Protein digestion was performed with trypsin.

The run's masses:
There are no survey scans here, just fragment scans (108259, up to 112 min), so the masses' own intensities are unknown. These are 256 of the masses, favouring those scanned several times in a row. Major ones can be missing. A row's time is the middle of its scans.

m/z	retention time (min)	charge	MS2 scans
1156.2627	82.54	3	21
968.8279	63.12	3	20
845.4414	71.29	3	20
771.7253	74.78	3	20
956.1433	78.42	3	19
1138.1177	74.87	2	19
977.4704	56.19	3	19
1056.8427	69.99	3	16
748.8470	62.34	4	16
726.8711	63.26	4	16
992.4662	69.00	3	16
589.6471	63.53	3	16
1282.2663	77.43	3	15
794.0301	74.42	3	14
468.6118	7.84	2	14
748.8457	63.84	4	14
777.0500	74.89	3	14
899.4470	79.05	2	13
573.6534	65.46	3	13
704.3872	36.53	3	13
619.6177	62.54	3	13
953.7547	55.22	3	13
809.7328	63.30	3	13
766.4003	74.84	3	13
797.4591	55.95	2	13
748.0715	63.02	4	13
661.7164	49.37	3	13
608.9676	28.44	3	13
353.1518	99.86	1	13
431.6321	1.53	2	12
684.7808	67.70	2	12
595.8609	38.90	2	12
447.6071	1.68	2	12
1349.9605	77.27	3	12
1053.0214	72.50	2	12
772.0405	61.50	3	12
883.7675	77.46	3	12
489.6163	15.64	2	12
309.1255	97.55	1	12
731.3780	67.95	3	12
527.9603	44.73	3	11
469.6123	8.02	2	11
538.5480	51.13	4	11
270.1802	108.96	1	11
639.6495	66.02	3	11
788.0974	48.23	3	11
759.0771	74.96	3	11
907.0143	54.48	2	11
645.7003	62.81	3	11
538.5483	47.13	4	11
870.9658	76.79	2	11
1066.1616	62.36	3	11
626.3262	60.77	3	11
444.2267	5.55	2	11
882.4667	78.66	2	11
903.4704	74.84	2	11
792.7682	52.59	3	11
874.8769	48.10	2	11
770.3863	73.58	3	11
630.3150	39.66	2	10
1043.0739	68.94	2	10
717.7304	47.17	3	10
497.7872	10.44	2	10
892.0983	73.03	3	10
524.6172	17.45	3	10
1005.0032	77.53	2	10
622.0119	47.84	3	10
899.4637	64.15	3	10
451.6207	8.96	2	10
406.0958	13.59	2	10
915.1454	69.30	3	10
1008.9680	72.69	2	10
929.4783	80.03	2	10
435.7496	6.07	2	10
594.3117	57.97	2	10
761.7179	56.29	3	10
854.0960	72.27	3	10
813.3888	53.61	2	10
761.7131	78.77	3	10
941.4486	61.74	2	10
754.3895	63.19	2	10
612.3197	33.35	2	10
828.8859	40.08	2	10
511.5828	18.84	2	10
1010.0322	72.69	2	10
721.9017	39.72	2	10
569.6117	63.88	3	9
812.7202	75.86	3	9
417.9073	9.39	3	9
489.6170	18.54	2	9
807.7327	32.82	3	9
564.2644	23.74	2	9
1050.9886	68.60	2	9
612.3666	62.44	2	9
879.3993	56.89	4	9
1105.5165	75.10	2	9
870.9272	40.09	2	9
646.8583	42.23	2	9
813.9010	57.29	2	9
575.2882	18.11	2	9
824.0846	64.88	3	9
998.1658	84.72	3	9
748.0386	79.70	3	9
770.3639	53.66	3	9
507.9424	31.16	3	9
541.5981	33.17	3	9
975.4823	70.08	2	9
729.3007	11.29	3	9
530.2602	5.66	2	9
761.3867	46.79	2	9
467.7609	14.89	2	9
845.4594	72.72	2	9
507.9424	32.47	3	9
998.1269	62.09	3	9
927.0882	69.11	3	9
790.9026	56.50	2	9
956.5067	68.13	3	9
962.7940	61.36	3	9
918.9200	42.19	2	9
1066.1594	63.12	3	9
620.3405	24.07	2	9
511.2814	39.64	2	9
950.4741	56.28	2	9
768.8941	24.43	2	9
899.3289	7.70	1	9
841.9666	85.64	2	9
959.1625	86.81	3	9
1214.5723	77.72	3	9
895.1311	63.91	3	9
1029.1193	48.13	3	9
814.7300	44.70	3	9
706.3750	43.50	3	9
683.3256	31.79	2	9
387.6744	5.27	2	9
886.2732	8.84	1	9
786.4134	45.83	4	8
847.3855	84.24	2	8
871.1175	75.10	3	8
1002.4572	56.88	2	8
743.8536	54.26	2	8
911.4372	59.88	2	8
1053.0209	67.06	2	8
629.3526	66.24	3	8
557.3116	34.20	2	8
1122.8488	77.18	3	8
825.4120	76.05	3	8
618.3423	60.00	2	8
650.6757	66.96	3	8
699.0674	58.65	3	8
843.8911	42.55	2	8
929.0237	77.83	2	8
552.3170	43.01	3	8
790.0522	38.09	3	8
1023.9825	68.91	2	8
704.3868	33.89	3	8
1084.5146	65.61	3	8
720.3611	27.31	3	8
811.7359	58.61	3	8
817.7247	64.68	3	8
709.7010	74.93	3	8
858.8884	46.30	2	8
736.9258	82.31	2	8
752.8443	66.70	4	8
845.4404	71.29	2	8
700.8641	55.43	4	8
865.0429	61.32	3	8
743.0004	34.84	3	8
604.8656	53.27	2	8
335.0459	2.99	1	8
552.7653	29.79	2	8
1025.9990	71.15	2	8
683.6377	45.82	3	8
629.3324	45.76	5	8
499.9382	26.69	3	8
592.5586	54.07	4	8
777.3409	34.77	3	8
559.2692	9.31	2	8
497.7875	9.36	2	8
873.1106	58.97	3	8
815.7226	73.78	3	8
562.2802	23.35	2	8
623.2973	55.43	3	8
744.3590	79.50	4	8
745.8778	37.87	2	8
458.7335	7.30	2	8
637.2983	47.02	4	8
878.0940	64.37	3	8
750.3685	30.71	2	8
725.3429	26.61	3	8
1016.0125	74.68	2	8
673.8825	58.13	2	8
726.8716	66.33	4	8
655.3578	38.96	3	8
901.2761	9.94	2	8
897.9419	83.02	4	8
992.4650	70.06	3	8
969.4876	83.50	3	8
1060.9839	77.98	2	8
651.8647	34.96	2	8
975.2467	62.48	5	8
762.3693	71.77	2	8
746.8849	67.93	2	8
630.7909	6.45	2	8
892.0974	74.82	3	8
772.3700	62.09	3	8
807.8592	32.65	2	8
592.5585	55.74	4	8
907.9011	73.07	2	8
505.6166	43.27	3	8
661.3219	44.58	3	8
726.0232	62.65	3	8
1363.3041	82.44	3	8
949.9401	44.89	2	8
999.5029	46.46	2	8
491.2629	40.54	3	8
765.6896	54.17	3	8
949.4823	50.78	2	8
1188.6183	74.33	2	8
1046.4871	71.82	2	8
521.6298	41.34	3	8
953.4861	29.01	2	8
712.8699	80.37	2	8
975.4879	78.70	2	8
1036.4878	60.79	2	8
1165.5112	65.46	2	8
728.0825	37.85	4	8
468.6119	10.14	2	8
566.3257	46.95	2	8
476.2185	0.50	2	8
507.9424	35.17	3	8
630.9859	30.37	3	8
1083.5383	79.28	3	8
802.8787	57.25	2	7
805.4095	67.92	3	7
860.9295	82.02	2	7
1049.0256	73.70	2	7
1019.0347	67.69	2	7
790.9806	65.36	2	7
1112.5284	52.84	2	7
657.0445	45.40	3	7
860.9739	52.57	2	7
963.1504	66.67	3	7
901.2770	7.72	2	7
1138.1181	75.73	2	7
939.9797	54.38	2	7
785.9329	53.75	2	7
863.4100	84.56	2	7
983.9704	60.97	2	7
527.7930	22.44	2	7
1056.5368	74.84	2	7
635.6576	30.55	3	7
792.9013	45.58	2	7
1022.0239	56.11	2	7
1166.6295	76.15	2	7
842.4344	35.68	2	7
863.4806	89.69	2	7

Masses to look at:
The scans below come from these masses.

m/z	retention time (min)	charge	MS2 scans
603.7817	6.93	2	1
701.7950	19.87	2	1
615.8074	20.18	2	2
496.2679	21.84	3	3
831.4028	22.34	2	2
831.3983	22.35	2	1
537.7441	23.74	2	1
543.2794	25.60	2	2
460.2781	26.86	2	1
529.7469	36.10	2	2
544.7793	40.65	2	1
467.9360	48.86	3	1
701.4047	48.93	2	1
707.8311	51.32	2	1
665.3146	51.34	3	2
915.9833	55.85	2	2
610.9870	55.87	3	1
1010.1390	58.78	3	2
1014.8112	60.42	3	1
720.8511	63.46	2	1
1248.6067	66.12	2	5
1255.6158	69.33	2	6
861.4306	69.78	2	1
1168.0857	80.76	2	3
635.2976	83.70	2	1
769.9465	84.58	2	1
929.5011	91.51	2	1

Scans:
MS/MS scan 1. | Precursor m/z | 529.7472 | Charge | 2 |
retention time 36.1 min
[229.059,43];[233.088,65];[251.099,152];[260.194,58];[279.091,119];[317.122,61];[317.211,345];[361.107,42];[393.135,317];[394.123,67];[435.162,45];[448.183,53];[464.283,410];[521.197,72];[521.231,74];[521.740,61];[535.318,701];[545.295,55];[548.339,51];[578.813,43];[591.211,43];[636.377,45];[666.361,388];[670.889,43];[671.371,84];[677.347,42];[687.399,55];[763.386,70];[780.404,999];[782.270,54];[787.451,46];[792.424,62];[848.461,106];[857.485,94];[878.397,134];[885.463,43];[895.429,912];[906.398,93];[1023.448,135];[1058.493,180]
Fragment annotation: 260.194: y2 | 317.211: y3 | 464.283: y4 | 535.318: y5 | 666.361: y6 | 780.404: y7 | 895.429: y8 | 279.091: b2 | 393.135: b3 | 763.386: y7-NH3 | 878.397: y8-NH3 | 782.270: b7-NH3 | 251.099: a2 | 521.231: precursor-NH3^2+ | 1058.493: precursor
Plausible peptides:
  YDNMAFGLK (99%)

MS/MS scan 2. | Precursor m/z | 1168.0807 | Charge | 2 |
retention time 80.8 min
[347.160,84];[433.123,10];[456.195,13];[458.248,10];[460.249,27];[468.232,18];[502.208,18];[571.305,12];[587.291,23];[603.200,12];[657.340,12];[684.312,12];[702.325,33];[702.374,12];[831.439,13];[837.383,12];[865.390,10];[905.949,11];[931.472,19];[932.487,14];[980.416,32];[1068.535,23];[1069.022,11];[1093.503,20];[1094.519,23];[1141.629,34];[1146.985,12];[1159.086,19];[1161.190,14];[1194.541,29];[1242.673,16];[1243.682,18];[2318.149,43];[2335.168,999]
Fragment annotation: 460.249: y4 | 702.374: y6 | 931.472: y8 | 1141.629: y10 | 571.305: y10^2+ | 1242.673: y11 | 702.325: b7 | 865.390: b8 | 980.416: b9 | 1093.503: b10 | 1194.541: b11 | 684.312: b7-H2O | 1159.086: precursor-H2O^2+ | 2335.168: precursor | 1243.682: y11 M+1
Plausible peptides:
  VTIDGTDYDITPITQEIIDGR (90%)

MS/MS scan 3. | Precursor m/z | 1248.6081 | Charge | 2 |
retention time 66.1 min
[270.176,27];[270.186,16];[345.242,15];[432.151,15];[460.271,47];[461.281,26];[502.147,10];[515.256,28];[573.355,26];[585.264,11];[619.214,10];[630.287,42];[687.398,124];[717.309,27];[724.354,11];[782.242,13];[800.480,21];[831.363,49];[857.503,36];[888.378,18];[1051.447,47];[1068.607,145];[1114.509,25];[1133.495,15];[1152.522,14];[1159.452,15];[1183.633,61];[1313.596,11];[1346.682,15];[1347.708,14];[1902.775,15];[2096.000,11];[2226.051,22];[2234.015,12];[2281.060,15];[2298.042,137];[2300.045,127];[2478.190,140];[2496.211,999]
Fragment annotation: 345.242: y3 | 460.271: y4 | 573.355: y5 | 687.398: y6 | 800.480: y7 | 857.503: y8 | 1068.607: y10 | 1183.633: y11 | 1346.682: y12 | 2096.000: y19 | 2298.042: y21 | 270.186: b3 | 515.256: b5 | 630.287: b6 | 717.309: b7 | 831.363: b8 | 888.378: b9 | 1051.447: b10 | 1313.596: b12 | 2281.060: y21-NH3 | 1133.495: b11-NH3 | 2234.015: b21-NH3 | 432.151: int AMND
Plausible peptides:
  VVAMNDSNGYVYDPNGINLDVVK (99%)

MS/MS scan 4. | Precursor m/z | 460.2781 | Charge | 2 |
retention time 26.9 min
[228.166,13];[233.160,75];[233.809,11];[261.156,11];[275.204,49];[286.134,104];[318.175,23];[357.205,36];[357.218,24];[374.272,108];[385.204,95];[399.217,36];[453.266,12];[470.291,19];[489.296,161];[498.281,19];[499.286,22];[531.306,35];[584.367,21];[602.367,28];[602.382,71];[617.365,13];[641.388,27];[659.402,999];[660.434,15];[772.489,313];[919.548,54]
Fragment annotation: 275.204: y2 | 374.272: y3 | 489.296: y4 | 602.382: y5 | 659.402: y6 | 772.489: y7 | 261.156: b2 | 318.175: b3 | 584.367: y5-H2O | 641.388: y6-H2O | 233.160: a2 | 919.548: precursor | 385.204: int GLDV | 399.217: int LGLD
Plausible peptides:
  FLGLDVKK (99%)

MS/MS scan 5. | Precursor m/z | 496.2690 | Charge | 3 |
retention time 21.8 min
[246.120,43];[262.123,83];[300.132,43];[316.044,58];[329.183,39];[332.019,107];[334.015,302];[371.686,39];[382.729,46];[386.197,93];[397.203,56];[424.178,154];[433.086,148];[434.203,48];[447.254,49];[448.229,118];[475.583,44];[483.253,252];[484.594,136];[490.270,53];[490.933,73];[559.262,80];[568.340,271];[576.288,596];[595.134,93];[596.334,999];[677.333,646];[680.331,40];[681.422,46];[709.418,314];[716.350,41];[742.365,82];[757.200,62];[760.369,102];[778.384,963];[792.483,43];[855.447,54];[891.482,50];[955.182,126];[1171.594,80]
Fragment annotation: 448.229: y3 | 576.288: y4 | 677.333: y5 | 778.384: y6 | 386.197: b4 | 483.253: b5 | 596.334: b6 | 709.418: b7 | 559.262: y4-NH3 | 760.369: y6-H2O | 447.254: b9-H2O^2+ | 568.340: a6 | 681.422: a7 | 490.270: precursor-H2O^3+ | 397.203: int DAPL
Plausible peptides:
  KADAPLITTQC(cam)IR (99%)

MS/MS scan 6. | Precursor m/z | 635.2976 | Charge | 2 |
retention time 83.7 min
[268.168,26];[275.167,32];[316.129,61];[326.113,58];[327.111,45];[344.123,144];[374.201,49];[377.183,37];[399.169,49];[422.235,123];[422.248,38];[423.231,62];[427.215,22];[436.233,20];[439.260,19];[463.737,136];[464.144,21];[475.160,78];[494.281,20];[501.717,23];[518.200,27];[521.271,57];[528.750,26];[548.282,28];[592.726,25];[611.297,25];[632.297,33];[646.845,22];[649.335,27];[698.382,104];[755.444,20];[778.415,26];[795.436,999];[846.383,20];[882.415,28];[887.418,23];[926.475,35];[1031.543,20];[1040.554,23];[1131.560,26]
Fragment annotation: no ion series assigned
Plausible peptides: not identified

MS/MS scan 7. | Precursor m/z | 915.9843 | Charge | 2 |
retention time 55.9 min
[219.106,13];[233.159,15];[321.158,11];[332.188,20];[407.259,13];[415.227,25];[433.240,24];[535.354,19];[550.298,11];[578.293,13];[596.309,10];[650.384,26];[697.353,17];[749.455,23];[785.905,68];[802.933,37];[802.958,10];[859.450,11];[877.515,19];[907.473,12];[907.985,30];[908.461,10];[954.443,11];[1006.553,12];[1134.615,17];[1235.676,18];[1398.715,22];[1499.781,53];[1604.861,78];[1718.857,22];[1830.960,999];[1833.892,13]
Fragment annotation: 407.259: y3 | 535.354: y4 | 650.384: y5 | 749.455: y6 | 877.515: y7 | 1006.553: y8 | 1134.615: y9 | 1235.676: y10 | 1398.715: y11 | 1499.781: y12 | 785.905: y13^2+ | 859.450: y14^2+ | 433.240: b4 | 596.309: b5 | 697.353: b6 | 954.443: b8 | 415.227: b4-H2O | 578.293: b5-H2O | 907.473: precursor-NH3^2+ | 1830.960: precursor
Plausible peptides:
  IFATYTQEQVDKIFK (50%)
  LFATYTQEQVDKIFK (50%)

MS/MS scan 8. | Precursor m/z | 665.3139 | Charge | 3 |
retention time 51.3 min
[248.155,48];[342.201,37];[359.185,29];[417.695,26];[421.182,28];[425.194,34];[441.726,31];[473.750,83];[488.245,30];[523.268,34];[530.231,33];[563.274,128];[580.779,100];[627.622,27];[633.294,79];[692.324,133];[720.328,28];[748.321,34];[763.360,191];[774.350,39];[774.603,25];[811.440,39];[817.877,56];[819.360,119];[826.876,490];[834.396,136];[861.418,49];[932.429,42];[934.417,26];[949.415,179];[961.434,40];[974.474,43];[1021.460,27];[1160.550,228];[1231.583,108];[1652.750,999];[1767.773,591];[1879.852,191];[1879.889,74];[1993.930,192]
Fragment annotation: 563.274: y4 | 692.324: y5 | 763.360: y6 | 834.396: y7 | 417.695: y7^2+ | 949.415: y8 | 1652.750: y14 | 826.876: y14^2+ | 1767.773: y15 | 627.622: y16^3+ | 342.201: b3 | 811.440: b7 | 523.268: b9^2+ | 1160.550: b10 | 580.779: b10^2+ | 1231.583: b11 | 817.877: y14-H2O^2+ | 932.429: y16-NH3^2+ | 1993.930: precursor | 633.294: int PRDTY
Plausible peptides:
  ILDPRDTYADAAEWETK (99%)

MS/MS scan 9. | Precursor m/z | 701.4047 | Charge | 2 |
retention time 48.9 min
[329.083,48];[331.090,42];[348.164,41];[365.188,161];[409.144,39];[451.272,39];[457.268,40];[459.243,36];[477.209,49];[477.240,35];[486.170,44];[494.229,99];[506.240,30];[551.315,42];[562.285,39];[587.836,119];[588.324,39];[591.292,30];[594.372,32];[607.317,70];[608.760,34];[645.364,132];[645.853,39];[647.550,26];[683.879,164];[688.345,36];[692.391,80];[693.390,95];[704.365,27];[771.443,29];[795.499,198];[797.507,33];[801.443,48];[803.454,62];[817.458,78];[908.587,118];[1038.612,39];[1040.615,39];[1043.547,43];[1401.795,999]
Fragment annotation: 795.499: y7 | 908.587: y8 | 587.836: y10^2+ | 365.188: b3 | 494.229: b4 | 607.317: b5 | 704.365: b6 | 817.458: b7 | 1043.547: b9 | 348.164: b3-NH3 | 477.209: b4-NH3 | 692.391: precursor-H2O^2+ | 1401.795: precursor | 477.240: int HELP
Plausible peptides:
  INHELPLPEVLK (65%)
  INHELPIPEVLK (35%)

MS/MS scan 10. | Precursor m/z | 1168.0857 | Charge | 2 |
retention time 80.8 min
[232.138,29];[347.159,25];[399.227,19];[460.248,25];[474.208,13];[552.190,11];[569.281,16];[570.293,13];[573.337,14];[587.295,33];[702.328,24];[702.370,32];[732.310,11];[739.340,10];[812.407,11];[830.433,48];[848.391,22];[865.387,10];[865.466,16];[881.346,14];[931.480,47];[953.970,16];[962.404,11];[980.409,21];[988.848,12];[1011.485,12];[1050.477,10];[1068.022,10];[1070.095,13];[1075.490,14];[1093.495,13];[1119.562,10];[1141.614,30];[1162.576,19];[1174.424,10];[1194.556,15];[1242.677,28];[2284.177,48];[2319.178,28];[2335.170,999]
The same precursor as scan 2 and at about the same time. Recurring here: scan 2's b9, b10, b11, y4, y6, y8, y10 and y11.
Fragment annotation: 232.138: y2 | 347.159: y3 | 460.248: y4 | 573.337: y5 | 702.370: y6 | 830.433: y7 | 931.480: y8 | 1141.614: y10 | 1242.677: y11 | 953.970: y17^2+ | 1011.485: y18^2+ | 1068.022: y19^2+ | 587.295: b6 | 702.328: b7 | 865.387: b8 | 980.409: b9 | 1093.495: b10 | 1194.556: b11 | 812.407: y7-H2O | 569.281: b6-H2O | 962.404: b9-H2O | 1075.490: b10-H2O
Plausible peptides:
  VTIDGTDYDITPITQEIIDGR (99%)

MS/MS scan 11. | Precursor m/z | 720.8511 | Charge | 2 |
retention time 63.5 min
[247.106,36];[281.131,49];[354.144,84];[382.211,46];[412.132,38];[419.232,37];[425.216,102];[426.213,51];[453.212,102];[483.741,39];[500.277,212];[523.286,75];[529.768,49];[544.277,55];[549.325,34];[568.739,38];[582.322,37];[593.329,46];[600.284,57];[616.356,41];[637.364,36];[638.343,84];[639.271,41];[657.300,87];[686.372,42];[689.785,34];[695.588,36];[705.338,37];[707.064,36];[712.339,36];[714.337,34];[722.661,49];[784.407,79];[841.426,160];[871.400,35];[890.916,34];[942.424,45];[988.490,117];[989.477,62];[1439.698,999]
Fragment annotation: 500.277: y5 | 784.407: y7 | 841.426: y8 | 988.490: y9 | 544.277: y10^2+ | 354.144: b3 | 453.212: b4 | 600.284: b5 | 657.300: b6 | 425.216: a4 | 712.339: precursor-NH3^2+
Plausible peptides:
  C(pyrocam)PIVFGFHPGAQK (40%)
  something unlisted (60%)

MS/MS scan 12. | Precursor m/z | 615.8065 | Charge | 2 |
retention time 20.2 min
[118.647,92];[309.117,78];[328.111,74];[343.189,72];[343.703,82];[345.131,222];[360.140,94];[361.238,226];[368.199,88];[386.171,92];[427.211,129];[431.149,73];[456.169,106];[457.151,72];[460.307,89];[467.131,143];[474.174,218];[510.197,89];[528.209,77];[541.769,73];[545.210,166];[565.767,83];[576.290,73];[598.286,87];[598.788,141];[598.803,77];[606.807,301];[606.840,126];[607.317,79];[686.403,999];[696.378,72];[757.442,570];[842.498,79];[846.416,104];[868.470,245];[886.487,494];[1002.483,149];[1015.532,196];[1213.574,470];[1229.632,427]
Fragment annotation: 361.238: y3 | 460.307: y4 | 686.403: y6 | 343.703: y6^2+ | 757.442: y7 | 886.487: y8 | 1015.532: y9 | 345.131: b3 | 474.174: b4 | 545.210: b5 | 868.470: y8-H2O | 328.111: b3-NH3 | 456.169: b4-H2O | 457.151: b4-NH3 | 606.807: precursor-H2O^2+ | 427.211: int PEVT
Plausible peptides:
  NTEEAPEVTLK (99%)

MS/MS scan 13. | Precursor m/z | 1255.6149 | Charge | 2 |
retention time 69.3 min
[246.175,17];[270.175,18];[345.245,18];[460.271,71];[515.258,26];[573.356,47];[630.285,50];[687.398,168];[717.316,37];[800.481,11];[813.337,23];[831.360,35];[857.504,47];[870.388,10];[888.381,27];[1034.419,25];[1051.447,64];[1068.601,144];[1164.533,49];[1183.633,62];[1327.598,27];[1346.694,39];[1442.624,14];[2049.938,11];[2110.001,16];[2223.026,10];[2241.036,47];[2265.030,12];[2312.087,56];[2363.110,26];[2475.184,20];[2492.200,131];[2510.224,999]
Fragment annotation: no ion series assigned
Plausible peptides: unknown

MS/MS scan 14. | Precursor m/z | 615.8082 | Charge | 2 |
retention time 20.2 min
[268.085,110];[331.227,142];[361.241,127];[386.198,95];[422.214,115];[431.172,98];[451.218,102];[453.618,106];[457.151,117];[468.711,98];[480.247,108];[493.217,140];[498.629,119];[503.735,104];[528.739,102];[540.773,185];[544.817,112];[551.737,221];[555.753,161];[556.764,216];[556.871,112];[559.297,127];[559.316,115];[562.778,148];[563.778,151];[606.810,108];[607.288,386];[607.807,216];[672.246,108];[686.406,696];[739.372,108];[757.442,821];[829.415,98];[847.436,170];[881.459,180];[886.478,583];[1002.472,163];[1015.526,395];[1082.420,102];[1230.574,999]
The same precursor as scan 12 and at about the same time. Shared peaks include scan 12's y3, y6, y7, y8 and y9.
Fragment annotation: 361.241: y3 | 686.406: y6 | 757.442: y7 | 886.478: y8 | 1015.526: y9 | 457.151: b4-NH3 | 606.810: precursor-H2O^2+ | 431.172: int TEEA
Plausible peptides:
  NTEEAPEVTLK (99%)

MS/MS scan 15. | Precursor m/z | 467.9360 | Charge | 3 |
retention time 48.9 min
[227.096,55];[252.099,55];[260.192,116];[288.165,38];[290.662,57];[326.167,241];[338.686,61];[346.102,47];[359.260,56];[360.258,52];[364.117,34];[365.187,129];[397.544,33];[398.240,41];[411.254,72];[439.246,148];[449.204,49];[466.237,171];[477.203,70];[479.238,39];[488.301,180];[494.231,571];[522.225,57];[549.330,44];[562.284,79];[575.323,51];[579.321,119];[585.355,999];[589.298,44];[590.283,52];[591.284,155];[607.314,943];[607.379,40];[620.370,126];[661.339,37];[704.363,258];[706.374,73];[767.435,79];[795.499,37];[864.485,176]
Fragment annotation: 260.192: y2 | 359.260: y3 | 488.301: y4 | 585.355: y5 | 795.499: y7 | 398.240: y7^2+ | 365.187: b3 | 494.231: b4 | 607.314: b5 | 704.363: b6 | 579.321: y10-NH3^2+ | 477.203: b4-NH3 | 589.298: b5-H2O | 590.283: b5-NH3 | 466.237: a4 | 326.167: int PEV | 439.246: int LPEV
Plausible peptides:
  INHELPLPEVLK (65%)
  INHELPIPEVLK (35%)

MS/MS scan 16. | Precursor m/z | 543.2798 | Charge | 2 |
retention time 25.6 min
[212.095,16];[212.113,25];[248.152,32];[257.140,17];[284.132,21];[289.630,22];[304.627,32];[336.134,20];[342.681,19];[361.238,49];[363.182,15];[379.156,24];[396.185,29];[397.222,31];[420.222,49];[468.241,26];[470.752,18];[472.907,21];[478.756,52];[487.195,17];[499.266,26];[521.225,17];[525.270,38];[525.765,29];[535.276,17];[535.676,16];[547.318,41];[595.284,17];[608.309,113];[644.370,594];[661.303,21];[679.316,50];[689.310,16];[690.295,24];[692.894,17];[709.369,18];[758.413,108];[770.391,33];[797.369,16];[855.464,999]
Fragment annotation: 361.238: y3 | 547.318: y4 | 644.370: y5 | 758.413: y6 | 855.464: y7 | 478.756: y8^2+ | 521.225: b5-H2O | 397.222: int PWI | 608.309: int PNPWI
Plausible peptides:
  ETPNPWITK (99%)

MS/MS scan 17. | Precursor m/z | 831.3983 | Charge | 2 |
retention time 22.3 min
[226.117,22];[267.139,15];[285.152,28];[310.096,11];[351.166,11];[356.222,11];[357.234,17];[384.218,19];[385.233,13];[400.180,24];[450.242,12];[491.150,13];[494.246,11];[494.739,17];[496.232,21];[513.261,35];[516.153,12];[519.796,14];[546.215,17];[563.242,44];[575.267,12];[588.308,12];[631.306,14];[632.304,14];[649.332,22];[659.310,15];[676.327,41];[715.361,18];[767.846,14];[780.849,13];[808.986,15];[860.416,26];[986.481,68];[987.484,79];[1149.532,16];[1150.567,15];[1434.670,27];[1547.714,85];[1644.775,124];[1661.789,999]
Fragment annotation: 450.242: y4 | 715.361: y6 | 986.481: y9 | 1149.532: y10 | 575.267: y10^2+ | 1434.670: y13 | 285.152: b3 | 384.218: b4 | 513.261: b5 | 676.327: b6 | 860.416: b8 | 267.139: b3-H2O | 496.232: b5-NH3 | 659.310: b6-NH3 | 1661.789: precursor | 987.484: y9 M+1
Plausible peptides:
  INGVEYPSSQHGFAR (99%)

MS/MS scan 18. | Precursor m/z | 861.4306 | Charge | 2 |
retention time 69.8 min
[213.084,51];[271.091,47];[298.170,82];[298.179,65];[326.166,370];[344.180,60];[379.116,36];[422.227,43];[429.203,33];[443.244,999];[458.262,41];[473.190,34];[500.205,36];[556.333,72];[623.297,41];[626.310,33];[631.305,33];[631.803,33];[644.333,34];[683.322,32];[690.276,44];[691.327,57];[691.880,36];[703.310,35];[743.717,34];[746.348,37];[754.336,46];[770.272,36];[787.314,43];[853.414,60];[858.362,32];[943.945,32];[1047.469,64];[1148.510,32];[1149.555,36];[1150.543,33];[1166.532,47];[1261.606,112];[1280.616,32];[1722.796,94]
Fragment annotation: 443.244: y4 | 556.333: y5 | 1150.543: y11 | 458.262: b5 | 1166.532: b12 | 298.179: b3-H2O | 626.310: b7-NH3 | 1047.469: b11-H2O | 1148.510: b12-H2O | 1261.606: b13-H2O
Plausible peptides:
  LTTAANAGDYSTLPDIV (90%)

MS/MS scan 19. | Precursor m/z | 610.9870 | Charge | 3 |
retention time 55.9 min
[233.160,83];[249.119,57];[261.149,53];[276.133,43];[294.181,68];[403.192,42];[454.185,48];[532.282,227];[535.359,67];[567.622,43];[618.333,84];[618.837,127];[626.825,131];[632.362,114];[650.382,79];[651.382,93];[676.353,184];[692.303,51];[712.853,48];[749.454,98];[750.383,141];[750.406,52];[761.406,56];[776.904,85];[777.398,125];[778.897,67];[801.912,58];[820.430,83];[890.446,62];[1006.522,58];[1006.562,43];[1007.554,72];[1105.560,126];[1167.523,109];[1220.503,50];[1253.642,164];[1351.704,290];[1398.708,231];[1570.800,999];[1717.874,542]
Fragment annotation: 294.181: y2 | 535.359: y4 | 650.382: y5 | 749.454: y6 | 1006.562: y8 | 618.333: y10^2+ | 1398.708: y11 | 750.383: y12^2+ | 1570.800: y13 | 1717.874: y14 | 712.853: b12^2+ | 776.904: y13-H2O^2+ | 777.398: y13-NH3^2+ | 618.837: y10^2+ M+1
Plausible peptides:
  IFATYTQEQVDKIFK (50%)
  LFATYTQEQVDKIFK (50%)

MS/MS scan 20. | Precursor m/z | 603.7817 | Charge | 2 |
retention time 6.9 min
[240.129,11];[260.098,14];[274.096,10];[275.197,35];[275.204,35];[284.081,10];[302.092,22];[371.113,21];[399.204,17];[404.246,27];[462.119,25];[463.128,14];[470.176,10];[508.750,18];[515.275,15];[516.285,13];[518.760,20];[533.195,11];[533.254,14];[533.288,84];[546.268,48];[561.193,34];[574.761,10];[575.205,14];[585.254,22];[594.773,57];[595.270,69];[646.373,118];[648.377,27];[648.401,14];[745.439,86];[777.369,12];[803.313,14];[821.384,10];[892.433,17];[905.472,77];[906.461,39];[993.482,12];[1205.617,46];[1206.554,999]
Fragment annotation: 275.204: y2 | 404.246: y3 | 533.288: y4 | 646.373: y5 | 745.439: y6 | 905.472: y7 | 546.268: y9^2+ | 302.092: b3 | 462.119: b4 | 561.193: b5 | 803.313: b7 | 515.275: y4-H2O | 508.750: y8-H2O^2+ | 284.081: b3-H2O | 274.096: a3 | 533.195: a5 | 594.773: precursor-H2O^2+ | 595.270: precursor-NH3^2+ | 1206.554: precursor
Plausible peptides:
  DGEC(cam)VLEEKK (99%)

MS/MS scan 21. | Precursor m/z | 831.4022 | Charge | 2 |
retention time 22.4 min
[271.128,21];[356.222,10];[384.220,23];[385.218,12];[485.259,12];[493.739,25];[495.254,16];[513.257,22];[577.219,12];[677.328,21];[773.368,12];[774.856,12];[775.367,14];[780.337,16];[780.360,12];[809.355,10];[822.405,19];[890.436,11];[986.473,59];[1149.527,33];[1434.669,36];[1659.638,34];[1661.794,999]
The same precursor as scan 17 and at about the same time. The peaks in common include that scan's b4, b5, y9, y10 and y13.
Fragment annotation: 986.473: y9 | 493.739: y9^2+ | 1149.527: y10 | 1434.669: y13 | 774.856: y14^2+ | 384.220: b4 | 513.257: b5 | 773.368: b7 | 495.254: b5-H2O | 822.405: precursor-H2O^2+ | 1661.794: precursor
Plausible peptides:
  INGVEYPSSQHGFAR (90%)

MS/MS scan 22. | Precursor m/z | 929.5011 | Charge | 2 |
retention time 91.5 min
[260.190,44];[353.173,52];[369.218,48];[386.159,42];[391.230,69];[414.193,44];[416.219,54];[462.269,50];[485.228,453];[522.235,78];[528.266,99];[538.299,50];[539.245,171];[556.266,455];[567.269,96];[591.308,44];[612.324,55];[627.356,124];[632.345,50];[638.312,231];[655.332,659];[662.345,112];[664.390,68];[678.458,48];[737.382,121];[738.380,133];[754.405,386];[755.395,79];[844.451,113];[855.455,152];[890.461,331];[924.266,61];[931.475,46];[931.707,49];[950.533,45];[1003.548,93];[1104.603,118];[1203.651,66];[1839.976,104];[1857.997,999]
Fragment annotation: 260.190: y2 | 391.230: y3 | 462.269: y4 | 591.308: y5 | 662.345: y6 | 890.461: y8 | 1003.548: y9 | 1104.603: y10 | 1203.651: y11 | 844.451: y16^2+ | 485.228: b5 | 556.266: b6 | 655.332: b7 | 754.405: b8 | 855.455: b9 | 539.245: b6-NH3 | 638.312: b7-NH3 | 737.382: b8-NH3 | 950.533: b10-H2O | 414.193: int VANE
Plausible peptides:
  AVANEAVVTLDLAEAMLK (99%)

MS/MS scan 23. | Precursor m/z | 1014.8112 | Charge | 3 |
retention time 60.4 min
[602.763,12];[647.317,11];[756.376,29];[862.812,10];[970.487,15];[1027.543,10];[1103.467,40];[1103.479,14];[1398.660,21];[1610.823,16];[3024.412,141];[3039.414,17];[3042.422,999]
Fragment annotation: no ion series assigned
Plausible peptides: no reliable match

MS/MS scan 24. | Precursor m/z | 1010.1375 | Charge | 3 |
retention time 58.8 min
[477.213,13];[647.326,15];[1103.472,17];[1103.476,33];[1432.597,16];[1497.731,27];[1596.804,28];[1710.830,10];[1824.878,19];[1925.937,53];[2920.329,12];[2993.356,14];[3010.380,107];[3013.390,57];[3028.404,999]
Fragment annotation: 477.213: y4 | 647.326: y6 | 1103.476: y10 | 1432.597: y13 | 1497.731: b15 | 1596.804: b16 | 1710.830: b17 | 1824.878: b18 | 1925.937: b19 | 3028.404: precursor
Plausible peptides:
  AKDAGAELVDDEGLIVNNTPDDEGLAAC(cam)R (60%)
  something unlisted (40%)

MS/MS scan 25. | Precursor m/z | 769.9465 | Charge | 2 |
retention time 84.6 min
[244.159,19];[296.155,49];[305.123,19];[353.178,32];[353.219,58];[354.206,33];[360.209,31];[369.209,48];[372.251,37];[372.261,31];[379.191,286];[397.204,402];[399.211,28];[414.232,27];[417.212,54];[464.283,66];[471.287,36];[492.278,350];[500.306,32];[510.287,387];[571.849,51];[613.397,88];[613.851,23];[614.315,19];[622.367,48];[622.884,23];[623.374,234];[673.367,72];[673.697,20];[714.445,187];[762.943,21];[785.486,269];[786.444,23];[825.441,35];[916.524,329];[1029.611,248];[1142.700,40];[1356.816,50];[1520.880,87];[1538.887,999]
Fragment annotation: 244.159: y2 | 372.261: y3 | 500.306: y4 | 613.397: y5 | 714.445: y6 | 785.486: y7 | 916.524: y8 | 1029.611: y9 | 1142.700: y10 | 571.849: y10^2+ | 622.367: y11^2+ | 1356.816: y12 | 296.155: b3 | 397.204: b4 | 510.287: b5 | 623.374: b6 | 825.441: b8 | 613.851: y11-NH3^2+ | 379.191: b4-H2O | 492.278: b5-H2O | 369.209: a4 | 1538.887: precursor | 414.232: int ATLQ | 417.212: int LMAT | 471.287: int TLQK
Plausible peptides:
  (pyro)-QALTLLMATLQKPK (99%)

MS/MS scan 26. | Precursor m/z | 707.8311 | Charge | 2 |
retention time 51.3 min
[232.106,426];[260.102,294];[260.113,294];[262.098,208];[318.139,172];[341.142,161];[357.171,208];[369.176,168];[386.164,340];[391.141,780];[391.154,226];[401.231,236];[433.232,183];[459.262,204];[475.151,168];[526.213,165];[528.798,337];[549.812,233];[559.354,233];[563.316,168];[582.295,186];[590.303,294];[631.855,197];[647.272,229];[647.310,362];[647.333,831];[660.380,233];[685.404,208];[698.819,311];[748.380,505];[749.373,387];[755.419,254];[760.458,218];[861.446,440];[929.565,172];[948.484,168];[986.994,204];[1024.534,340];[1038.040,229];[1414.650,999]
Fragment annotation: 459.262: y4 | 590.303: y5 | 647.333: y6 | 748.380: y7 | 861.446: y8 | 1024.534: y9 | 260.102: b2 | 391.141: b3 | 232.106: a2 | 698.819: precursor-H2O^2+ | 1414.650: precursor
Plausible peptides:
  C(cam)VMYLTGMGNIR (99%)

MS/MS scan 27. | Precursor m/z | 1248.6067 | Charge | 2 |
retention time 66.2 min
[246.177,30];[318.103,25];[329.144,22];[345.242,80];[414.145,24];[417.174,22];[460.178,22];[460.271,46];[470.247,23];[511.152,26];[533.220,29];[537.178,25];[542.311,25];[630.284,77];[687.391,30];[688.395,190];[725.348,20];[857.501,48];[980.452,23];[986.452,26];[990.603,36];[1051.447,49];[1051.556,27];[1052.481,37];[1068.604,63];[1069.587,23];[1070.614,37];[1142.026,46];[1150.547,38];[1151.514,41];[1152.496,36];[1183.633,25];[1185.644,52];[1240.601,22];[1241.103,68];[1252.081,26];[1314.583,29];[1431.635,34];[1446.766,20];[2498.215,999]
Same precursor as scan 3 and at about the same time. The peaks in common include scan 3's b6, b10, y3, y4, y6, y8, y10 and y11.
Fragment annotation: 246.177: y2 | 345.242: y3 | 460.271: y4 | 687.391: y6 | 857.501: y8 | 1068.604: y10 | 1183.633: y11 | 630.284: b6 | 1051.447: b10 | 1051.556: y10-NH3
Plausible peptides:
  VVAMNDSNGYVYDPNGINLDVVK (90%)

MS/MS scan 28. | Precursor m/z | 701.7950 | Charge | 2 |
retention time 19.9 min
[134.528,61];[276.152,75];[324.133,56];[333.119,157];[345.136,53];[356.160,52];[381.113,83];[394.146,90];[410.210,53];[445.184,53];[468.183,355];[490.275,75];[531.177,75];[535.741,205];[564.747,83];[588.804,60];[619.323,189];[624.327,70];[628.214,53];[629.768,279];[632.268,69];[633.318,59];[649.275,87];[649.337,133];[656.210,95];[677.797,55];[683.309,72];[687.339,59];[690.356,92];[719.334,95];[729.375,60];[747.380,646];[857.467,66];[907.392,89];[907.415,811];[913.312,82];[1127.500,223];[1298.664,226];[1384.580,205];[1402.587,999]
Fragment annotation: 276.152: y2 | 490.275: y4 | 619.323: y5 | 690.356: y6 | 747.380: y7 | 907.415: y8 | 535.741: y9^2+ | 1127.500: y10 | 629.768: y11^2+ | 333.119: b4 | 656.210: b6 | 913.312: b9 | 729.375: y7-H2O | 649.275: y12-H2O^2+ | 628.214: a6 | 1402.587: precursor
Plausible peptides:
  SGMGYC(cam)GAETIEK (99%)

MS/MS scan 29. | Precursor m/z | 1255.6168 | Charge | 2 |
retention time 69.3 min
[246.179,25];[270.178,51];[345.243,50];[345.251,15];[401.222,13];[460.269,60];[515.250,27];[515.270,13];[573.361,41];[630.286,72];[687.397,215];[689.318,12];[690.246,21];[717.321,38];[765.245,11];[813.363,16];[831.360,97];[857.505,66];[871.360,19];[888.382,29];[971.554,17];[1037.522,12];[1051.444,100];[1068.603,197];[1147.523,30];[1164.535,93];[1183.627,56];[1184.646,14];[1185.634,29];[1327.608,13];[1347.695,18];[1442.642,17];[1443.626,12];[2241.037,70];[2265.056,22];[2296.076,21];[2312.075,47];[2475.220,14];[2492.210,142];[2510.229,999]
Fragment annotation: no ion series assigned
Plausible peptides: no peptide assigned

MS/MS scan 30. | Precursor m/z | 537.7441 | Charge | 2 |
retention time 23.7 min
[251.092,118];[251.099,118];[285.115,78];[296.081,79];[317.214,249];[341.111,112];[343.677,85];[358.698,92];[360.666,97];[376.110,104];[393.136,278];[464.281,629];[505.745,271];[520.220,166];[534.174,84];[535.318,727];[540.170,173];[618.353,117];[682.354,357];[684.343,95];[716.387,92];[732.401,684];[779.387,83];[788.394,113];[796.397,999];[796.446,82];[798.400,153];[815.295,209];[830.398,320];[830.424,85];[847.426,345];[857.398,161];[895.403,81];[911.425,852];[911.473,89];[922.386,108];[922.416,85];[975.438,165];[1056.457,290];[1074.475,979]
Against scan 1, this peptide measures about 15.99 Da heavier. Recurring here: scan 1's b3, y3, y4 and y5. Moved by the same mass: scan 1's y6 to 682.354, y7 to 796.397, y8 to 911.425.
Fragment annotation: 317.214: y3 | 464.281: y4 | 535.318: y5 | 682.354: y6 | 796.397: y7 | 911.425: y8 | 393.136: b3 | 540.170: b4 | 815.295: b7 | 618.353: y6-CH4SO | 732.401: y7-CH4SO | 847.426: y8-CH4SO | 376.110: b3-NH3 | 251.099: a2 | 505.745: precursor-CH4SO^2+ | 1074.475: precursor
Plausible peptides:
  YDNM(ox)AFGLK (99%)

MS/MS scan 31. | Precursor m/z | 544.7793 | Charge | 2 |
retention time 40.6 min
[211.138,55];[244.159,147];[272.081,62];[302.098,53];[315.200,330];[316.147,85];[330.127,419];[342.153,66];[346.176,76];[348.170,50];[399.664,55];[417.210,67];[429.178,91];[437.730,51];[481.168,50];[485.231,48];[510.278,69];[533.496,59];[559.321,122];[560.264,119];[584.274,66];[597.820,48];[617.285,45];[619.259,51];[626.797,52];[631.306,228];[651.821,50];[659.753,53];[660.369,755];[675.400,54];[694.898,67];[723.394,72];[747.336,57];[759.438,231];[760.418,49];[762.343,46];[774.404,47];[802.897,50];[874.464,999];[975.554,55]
Fragment annotation: 315.200: y3 | 559.321: y5 | 660.369: y6 | 759.438: y7 | 874.464: y8 | 437.730: y8^2+ | 330.127: b3 | 316.147: int DVT | 346.176: int TMI | 417.210: int TMIA
Plausible peptides:
  N(deam)VDVTMIAPK (98%)

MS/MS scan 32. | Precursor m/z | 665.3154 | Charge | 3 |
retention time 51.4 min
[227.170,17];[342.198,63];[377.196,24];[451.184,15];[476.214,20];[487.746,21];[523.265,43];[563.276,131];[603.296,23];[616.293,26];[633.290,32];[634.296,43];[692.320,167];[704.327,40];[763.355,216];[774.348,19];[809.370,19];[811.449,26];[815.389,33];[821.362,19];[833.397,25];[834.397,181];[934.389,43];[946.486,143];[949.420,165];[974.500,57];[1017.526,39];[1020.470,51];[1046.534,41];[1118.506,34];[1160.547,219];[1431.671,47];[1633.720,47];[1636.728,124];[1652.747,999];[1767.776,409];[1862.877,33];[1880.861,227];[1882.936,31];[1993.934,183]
The same precursor as scan 8 and at about the same time. Shared peaks include scan 8's b10, y4, y5, y6, y7, y8, y14 and y15.
Fragment annotation: 377.196: y3 | 563.276: y4 | 692.320: y5 | 763.355: y6 | 834.397: y7 | 949.420: y8 | 1020.470: y9 | 1652.747: y14 | 1767.776: y15 | 1880.861: y16 | 227.170: b2 | 342.198: b3 | 974.500: b8 | 487.746: b8^2+ | 523.265: b9^2+ | 1160.547: b10 | 616.293: b11^2+ | 1431.671: b13 | 809.370: b14^2+ | 1862.877: y16-H2O | 946.486: a8 | 1993.934: precursor | 633.290: int PRDTY | 704.327: int PRDTYA
Plausible peptides:
  ILDPRDTYADAAEWETK (99%)

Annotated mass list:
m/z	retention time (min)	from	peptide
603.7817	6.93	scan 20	DGEC(cam)VLEEKK
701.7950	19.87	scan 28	SGMGYC(cam)GAETIEK
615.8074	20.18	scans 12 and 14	NTEEAPEVTLK
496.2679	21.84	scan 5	KADAPLITTQC(cam)IR
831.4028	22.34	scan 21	INGVEYPSSQHGFAR
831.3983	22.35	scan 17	INGVEYPSSQHGFAR
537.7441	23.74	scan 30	YDNM(ox)AFGLK
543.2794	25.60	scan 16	ETPNPWITK
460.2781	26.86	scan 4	FLGLDVKK
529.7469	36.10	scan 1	YDNMAFGLK
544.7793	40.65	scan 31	N(deam)VDVTMIAPK
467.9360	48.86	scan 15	INHELPLPEVLK (I or L uncertain)
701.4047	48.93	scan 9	INHELPLPEVLK (I or L uncertain)
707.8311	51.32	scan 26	C(cam)VMYLTGMGNIR
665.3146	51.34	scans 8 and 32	ILDPRDTYADAAEWETK
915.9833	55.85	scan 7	IFATYTQEQVDKIFK (I or L uncertain)
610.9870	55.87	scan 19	IFATYTQEQVDKIFK (I or L uncertain)
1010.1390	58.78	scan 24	AKDAGAELVDDEGLIVNNTPDDEGLAAC(cam)R (uncertain)
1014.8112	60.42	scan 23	unknown
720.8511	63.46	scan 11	C(pyrocam)PIVFGFHPGAQK (only a guess)
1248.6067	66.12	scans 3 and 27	VVAMNDSNGYVYDPNGINLDVVK
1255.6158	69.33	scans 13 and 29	unknown
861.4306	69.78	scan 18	LTTAANAGDYSTLPDIV
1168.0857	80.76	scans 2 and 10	VTIDGTDYDITPITQEIIDGR
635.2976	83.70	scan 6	unknown
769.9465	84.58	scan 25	(pyro)-QALTLLMATLQKPK
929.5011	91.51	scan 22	AVANEAVVTLDLAEAMLK